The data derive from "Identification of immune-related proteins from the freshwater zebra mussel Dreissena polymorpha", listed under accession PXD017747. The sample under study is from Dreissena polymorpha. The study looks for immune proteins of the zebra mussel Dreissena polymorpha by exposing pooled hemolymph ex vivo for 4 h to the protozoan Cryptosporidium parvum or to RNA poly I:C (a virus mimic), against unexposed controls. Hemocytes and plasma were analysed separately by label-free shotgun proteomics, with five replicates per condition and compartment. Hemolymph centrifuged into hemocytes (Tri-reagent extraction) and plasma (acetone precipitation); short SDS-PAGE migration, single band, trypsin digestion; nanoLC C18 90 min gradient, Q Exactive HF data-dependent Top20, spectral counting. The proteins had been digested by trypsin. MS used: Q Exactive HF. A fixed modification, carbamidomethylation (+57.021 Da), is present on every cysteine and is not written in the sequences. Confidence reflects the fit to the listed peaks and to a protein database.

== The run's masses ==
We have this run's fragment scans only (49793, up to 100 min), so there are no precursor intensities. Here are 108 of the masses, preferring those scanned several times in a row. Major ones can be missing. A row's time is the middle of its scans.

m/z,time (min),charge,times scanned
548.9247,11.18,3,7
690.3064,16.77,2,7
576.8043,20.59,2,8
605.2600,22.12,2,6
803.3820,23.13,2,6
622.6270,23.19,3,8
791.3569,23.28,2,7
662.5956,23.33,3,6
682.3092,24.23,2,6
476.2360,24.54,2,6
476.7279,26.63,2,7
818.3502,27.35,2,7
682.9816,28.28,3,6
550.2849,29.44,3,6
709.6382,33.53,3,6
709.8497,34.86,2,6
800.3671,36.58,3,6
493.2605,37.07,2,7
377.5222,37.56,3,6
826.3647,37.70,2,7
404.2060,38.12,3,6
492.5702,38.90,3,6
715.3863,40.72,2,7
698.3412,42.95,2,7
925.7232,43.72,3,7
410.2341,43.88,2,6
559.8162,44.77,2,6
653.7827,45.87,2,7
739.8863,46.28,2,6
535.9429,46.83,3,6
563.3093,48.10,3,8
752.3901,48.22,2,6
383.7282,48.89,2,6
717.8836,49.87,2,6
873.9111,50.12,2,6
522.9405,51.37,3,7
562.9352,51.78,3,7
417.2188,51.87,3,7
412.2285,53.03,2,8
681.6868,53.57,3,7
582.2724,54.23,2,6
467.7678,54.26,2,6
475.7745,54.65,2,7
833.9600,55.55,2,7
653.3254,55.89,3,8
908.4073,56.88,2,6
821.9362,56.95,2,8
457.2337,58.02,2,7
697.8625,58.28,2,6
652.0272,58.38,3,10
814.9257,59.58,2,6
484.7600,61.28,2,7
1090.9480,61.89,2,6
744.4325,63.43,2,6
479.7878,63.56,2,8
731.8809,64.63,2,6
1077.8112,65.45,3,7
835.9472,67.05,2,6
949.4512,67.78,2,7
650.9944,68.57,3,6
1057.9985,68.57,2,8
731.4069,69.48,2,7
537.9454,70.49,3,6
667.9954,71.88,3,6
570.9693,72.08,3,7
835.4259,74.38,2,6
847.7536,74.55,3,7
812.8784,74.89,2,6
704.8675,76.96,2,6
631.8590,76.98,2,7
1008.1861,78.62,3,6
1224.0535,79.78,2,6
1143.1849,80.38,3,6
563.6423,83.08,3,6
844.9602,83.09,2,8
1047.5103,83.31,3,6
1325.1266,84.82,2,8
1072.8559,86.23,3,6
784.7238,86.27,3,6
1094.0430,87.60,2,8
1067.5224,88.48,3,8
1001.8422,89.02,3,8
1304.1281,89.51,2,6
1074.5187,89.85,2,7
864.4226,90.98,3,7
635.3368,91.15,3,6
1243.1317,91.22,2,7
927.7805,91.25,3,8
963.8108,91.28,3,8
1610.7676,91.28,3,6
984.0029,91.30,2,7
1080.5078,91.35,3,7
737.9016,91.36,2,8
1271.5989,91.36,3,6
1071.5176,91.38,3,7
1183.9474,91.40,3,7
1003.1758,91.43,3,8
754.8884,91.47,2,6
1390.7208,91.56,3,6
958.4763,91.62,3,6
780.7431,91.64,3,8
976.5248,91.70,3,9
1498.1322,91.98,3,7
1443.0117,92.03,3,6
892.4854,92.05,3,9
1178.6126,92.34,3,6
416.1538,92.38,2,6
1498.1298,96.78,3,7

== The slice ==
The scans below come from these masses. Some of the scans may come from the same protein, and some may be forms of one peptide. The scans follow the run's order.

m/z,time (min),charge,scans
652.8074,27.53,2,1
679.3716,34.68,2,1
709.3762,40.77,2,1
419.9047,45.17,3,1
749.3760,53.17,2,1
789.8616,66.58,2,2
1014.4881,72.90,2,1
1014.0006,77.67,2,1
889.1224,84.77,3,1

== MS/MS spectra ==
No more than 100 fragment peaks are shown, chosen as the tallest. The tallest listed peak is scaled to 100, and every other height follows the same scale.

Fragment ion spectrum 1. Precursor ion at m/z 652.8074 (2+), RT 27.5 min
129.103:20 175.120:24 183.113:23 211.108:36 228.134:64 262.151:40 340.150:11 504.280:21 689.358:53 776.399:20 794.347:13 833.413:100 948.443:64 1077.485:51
Peak assignments: 175.12 [y1], 211.11 [b2-NH3], 228.13 [b2], 262.15 [y2], 340.15 [b3-NH3], 504.28 [y4], 689.36 [y6], 776.40 [y7], 833.41 [y8], 948.44 [y9], 1077.49 [y10]
Best match: LNEDGSGQLESR
Conf.: secure
From: Uncharacterized protein (DPMN_135413, A0A9D4JCT8)

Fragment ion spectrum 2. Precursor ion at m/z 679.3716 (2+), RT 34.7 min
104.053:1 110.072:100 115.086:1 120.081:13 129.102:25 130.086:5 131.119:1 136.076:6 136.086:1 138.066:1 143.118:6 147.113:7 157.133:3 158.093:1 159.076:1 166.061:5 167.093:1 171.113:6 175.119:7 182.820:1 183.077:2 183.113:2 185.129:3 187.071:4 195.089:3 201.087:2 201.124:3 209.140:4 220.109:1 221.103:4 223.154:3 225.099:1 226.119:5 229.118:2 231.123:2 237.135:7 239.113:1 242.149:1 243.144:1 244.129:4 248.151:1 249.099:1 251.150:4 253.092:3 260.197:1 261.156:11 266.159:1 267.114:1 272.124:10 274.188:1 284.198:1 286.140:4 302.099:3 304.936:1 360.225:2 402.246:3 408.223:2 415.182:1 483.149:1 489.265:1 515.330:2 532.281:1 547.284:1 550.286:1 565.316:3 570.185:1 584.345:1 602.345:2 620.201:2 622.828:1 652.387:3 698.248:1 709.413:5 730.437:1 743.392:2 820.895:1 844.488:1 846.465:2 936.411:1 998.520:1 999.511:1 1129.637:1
Peak assignments: 129.10 [y1-H2O], 130.09 [y1-NH3], 147.11 [y1], 201.12 [a2], 229.12 [b2], 243.14 [y2-H2O], 244.13 [y2-NH3], 261.16 [y2], 286.14 [b3], 360.23 [y3], 415.18 [b4], 489.27 [y4], 565.32 [y10(2+)], 584.35 [y5-H2O], 602.35 [y5], 622.83 [y11(2+)], 730.44 [y6], 844.49 [y7], 998.52 [b9]
Best match: LDGEVNKLEVNK
Conf.: secure
From: Uncharacterized protein (DPMN_160258, A0A9D4ISD3)

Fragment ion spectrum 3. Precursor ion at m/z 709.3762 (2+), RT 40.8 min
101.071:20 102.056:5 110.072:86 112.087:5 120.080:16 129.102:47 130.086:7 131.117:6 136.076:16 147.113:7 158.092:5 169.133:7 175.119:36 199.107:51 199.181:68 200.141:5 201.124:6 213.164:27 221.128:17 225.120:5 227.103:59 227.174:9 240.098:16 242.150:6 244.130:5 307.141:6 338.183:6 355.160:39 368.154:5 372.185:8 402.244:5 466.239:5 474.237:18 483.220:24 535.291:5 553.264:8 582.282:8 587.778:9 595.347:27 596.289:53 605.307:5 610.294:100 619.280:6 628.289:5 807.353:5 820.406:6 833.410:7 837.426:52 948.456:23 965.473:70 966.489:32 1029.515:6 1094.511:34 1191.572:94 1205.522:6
Peak assignments: 101.07 [Q immonium], 102.06 [E immonium], 112.09 [R-NH3 immonium], 136.08 [Y immonium], 158.09 [y1-NH3], 175.12 [y1], 199.11 [int PE-CO], 199.18 [a2], 227.10 [int PE], 227.17 [b2], 244.13 [int VGS], 338.18 [y2], 355.16 [int PEQ], 372.19 [int QVGS], 466.24 [y3], 474.24 [y8-H2O(2+)], 483.22 [int PEQQ], 553.26 [y4], 582.28 [int PEQQV], 587.78 [y10-NH3(2+)], 596.29 [y10(2+)], 610.29 [y5], 820.41 [y7-NH3], 837.43 [y7], 948.46 [y8-NH3], 965.47 [y8], 1094.51 [y9], 1191.57 [y10]
Best match: IIPEQQVGSQYR
Conf.: secure
From: Uncharacterized protein (DPMN_089306, A0A9D4KVQ6)

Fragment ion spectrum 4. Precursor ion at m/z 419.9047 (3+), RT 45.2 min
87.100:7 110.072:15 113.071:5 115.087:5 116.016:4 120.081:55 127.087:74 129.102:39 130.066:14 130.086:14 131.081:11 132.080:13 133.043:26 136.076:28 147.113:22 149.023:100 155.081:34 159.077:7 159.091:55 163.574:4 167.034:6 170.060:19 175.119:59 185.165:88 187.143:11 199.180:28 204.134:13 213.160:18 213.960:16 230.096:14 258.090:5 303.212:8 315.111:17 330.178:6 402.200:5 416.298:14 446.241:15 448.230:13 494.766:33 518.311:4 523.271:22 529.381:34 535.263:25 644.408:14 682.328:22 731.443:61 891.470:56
Peak assignments: nothing assigned
Best match: unidentified

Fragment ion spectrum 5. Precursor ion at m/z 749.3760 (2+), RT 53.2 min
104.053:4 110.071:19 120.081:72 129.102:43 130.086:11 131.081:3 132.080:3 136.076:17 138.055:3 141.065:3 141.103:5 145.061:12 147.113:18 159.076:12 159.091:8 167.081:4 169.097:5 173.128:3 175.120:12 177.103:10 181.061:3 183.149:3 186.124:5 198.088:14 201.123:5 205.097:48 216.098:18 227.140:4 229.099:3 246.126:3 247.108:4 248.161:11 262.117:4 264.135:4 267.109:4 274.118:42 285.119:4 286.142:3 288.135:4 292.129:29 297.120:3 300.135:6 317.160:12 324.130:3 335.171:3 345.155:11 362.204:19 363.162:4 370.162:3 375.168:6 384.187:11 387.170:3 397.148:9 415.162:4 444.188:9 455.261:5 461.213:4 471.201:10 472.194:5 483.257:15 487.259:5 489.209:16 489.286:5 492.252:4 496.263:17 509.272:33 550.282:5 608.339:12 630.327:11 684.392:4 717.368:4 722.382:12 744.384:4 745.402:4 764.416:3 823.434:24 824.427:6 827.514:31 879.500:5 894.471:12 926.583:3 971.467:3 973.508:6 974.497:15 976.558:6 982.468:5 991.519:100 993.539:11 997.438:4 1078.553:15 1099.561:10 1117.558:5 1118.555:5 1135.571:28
Peak assignments: 120.08 [F immonium], 129.10 [y1-H2O], 130.09 [y1-NH3], 131.08 [int SA-CO], 141.07 [int SA-H2O], 141.10 [int PA-CO], 145.06 [int GS], 147.11 [y1], 159.08 [int SA], 169.10 [int PA], 177.10 [a2], 198.09 [int TN-H2O], 205.10 [b2], 216.10 [int TN], 248.16 [y2], 262.12 [int FN], 264.14 [a3], 274.12 [b3-H2O], 292.13 [b3], 335.17 [a4], 345.16 [b4-H2O], 362.20 [y3], 363.16 [b4], 384.19 [int PATN], 483.26 [int PATNV], 487.26 [y9-H2O(2+)], 489.21 [b6-H2O], 496.26 [y9(2+)], 509.27 [y4], 608.34 [y5], 630.33 [int PATNVF], 722.38 [y6], 823.43 [y7], 894.47 [y8], 971.47 [b11-H2O], 973.51 [y9-H2O], 974.50 [y9-NH3], 991.52 [y9], 1078.55 [y10], 1117.56 [y11-H2O], 1118.56 [y11-NH3], 1135.57 [y11]
Best match: FGSAGSPATNVFNTK
Conf.: probable
From: PCI domain-containing protein (DPMN_026575, A0A9D4LRE2)

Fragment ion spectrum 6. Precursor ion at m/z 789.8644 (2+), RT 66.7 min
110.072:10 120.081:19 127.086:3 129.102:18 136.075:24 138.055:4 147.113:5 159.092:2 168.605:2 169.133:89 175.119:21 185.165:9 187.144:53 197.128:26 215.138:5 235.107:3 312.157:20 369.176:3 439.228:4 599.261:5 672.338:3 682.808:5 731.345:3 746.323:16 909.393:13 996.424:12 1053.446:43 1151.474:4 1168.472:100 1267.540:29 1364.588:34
Peak assignments: 120.08 [F immonium], 136.08 [Y immonium], 175.12 [y1], 187.14 [a2], 197.13 [b2-H2O], 215.14 [b2], 312.16 [int PVD], 369.18 [int PVDG], 439.23 [y3], 599.26 [y4], 746.32 [y5], 909.39 [y6], 996.42 [y7], 1053.45 [y8], 1168.47 [y9], 1267.54 [y10], 1364.59 [y11]
Best match: TIPVDGSYFCYTR
Conf.: secure
From: Omega-crystallin (DPMN_103498, A0A9D4K2E0)

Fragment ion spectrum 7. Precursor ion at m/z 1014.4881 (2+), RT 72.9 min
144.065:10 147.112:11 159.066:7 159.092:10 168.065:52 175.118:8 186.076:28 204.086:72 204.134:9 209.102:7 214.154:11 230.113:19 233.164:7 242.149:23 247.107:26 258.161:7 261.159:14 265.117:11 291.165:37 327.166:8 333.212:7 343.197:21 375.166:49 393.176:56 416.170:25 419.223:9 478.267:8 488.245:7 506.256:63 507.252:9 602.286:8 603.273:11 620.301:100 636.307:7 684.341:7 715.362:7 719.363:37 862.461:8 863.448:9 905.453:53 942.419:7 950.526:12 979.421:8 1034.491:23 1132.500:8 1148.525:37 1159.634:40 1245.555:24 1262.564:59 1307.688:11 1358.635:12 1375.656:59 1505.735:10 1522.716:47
Peak assignments: 147.11 [y1], 159.09 [W immonium], 204.13 [y2], 214.15 [int QL-CO], 230.11 [int TQ], 233.16 [int LF-CO], 242.15 [int QL], 247.11 [b2-H2O], 261.16 [int LF], 265.12 [b2], 291.17 [y3], 343.20 [int TQL], 375.17 [b3-H2O], 393.18 [b3], 419.22 [y4], 478.27 [a4], 488.25 [b4-H2O], 506.26 [b4], 602.29 [y6-H2O], 603.27 [y6-NH3], 620.30 [y6], 636.31 [b5-NH3], 719.36 [y7], 905.45 [y8], 1034.49 [y9], 1148.53 [y10], 1245.56 [y11-NH3], 1262.56 [y11], 1358.64 [y12-NH3], 1375.66 [y12], 1522.72 [b12]
Best match: YTQLFINNEWVNSQSGK
Conf.: probable
From: Aldehyde dehydrogenase domain-containing protein (DPMN_137924, A0A9D4G3C8)

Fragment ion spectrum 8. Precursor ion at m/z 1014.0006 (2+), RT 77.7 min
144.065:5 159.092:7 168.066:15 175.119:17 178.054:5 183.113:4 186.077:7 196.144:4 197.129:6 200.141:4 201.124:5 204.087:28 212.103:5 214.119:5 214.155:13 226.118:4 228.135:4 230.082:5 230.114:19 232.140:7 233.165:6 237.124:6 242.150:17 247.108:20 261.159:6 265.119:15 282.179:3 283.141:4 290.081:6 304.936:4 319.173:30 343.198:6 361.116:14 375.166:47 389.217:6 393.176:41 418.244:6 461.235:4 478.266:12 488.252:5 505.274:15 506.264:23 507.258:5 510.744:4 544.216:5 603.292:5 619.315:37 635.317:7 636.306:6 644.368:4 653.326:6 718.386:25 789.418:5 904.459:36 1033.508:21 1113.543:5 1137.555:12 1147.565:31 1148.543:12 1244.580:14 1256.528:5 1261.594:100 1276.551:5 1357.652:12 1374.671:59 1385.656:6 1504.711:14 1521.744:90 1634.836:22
Peak assignments: 159.09 [W immonium], 175.12 [y1], 200.14 [int IN-CO], 212.10 [int TQ-H2O], 214.12 [int VN], 214.16 [int QI-CO], 228.14 [int IN], 230.11 [int TQ], 232.14 [y2], 233.17 [int IF-CO], 237.12 [a2], 242.15 [int QI], 247.11 [b2-H2O], 261.16 [int IF], 265.12 [b2], 319.17 [y3], 343.20 [int TQI], 375.17 [b3-H2O], 389.22 [int QIF], 393.18 [b3], 418.24 [y4], 478.27 [a4], 488.25 [b4-H2O], 505.27 [y5], 506.26 [b4], 544.22 [int NNEW], 619.32 [y6], 635.32 [b5-H2O], 636.31 [b5-NH3], 653.33 [b5], 718.39 [y7], 904.46 [y8], 1033.51 [y9], 1147.57 [y10], 1244.58 [y11-NH3], 1261.59 [y11], 1357.65 [y12-NH3], 1374.67 [y12], 1504.71 [b12-H2O], 1521.74 [y13], 1634.84 [y14]
Best match: YTQIFINNEWVNSVSGR
Conf.: secure
From: Omega-crystallin (DPMN_103498, A0A9D4K2E0)

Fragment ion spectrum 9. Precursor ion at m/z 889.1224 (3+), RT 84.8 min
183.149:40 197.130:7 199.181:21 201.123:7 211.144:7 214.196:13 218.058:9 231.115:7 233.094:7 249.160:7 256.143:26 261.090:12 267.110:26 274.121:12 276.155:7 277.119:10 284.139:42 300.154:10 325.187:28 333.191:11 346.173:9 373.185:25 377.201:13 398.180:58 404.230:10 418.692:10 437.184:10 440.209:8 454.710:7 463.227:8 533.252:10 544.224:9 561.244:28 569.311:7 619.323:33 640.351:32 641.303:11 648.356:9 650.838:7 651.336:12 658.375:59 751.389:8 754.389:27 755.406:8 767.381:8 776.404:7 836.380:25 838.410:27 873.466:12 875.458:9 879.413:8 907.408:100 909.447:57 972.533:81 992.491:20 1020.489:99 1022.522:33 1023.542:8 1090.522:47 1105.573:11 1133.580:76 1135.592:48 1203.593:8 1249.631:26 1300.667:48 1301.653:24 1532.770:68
Peak assignments: 183.15 [int IP-CO], 197.13 [int PV], 211.14 [int IP], 218.06 [int CG], 256.14 [int PW-CO], 267.11 [b2], 284.14 [int PW], 325.19 [int PVQ], 333.19 [y2], 398.18 [int PWN], 404.23 [y3], 418.69 [b8(2+)], 463.23 [b4], 561.24 [int PWNY], 569.31 [int PVQML], 619.32 [b6], 640.35 [int PVQMLA], 648.36 [y5], 776.40 [y6], 836.38 [b8], 838.41 [b15-H2O(2+)], 879.41 [a9], 907.41 [b9], 972.53 [y8], 992.49 [a10], 1020.49 [b10], 1133.58 [b11], 1135.59 [y9], 1249.63 [y10], 1532.77 [y12]
Best match: HEPVGVCGAIIPWNYPVQMLAWK
Conf.: secure
From: Aldehyde dehydrogenase domain-containing protein (DPMN_137924, A0A9D4G3C8)

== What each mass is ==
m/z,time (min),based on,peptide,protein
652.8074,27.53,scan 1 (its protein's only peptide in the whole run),LNEDGSGQLESR,Uncharacterized protein (A0A9D4JCT8) (rests on one peptide)
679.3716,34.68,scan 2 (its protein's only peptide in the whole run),LDGEVNKLEVNK,Uncharacterized protein (A0A9D4ISD3) (rests on one peptide)
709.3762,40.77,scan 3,IIPEQQVGSQYR,Uncharacterized protein (A0A9D4KVQ6)
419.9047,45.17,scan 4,no label,-
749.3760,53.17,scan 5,FGSAGSPATNVFNTK,PCI domain-containing protein (A0A9D4LRE2)
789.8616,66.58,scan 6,TIPVDGSYFCYTR,Omega-crystallin (A0A9D4K2E0)
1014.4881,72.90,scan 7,YTQLFINNEWVNSQSGK,Aldehyde dehydrogenase domain-containing protein (A0A9D4G3C8)
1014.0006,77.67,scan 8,YTQIFINNEWVNSVSGR,Omega-crystallin (A0A9D4K2E0)
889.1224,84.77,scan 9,HEPVGVCGAIIPWNYPVQMLAWK,Aldehyde dehydrogenase domain-containing protein (A0A9D4G3C8)

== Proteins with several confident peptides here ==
- Scans 6 and 8: 2 peptides of Omega-crystallin (DPMN_103498, A0A9D4K2E0). These scans cover residues 17-33 and 140-152 of its 496 residues.
- Scans 7 and 9: 2 peptides of Aldehyde dehydrogenase domain-containing protein (DPMN_137924, A0A9D4G3C8). These scans cover residues 12-28 and 141-163 of its 273 residues.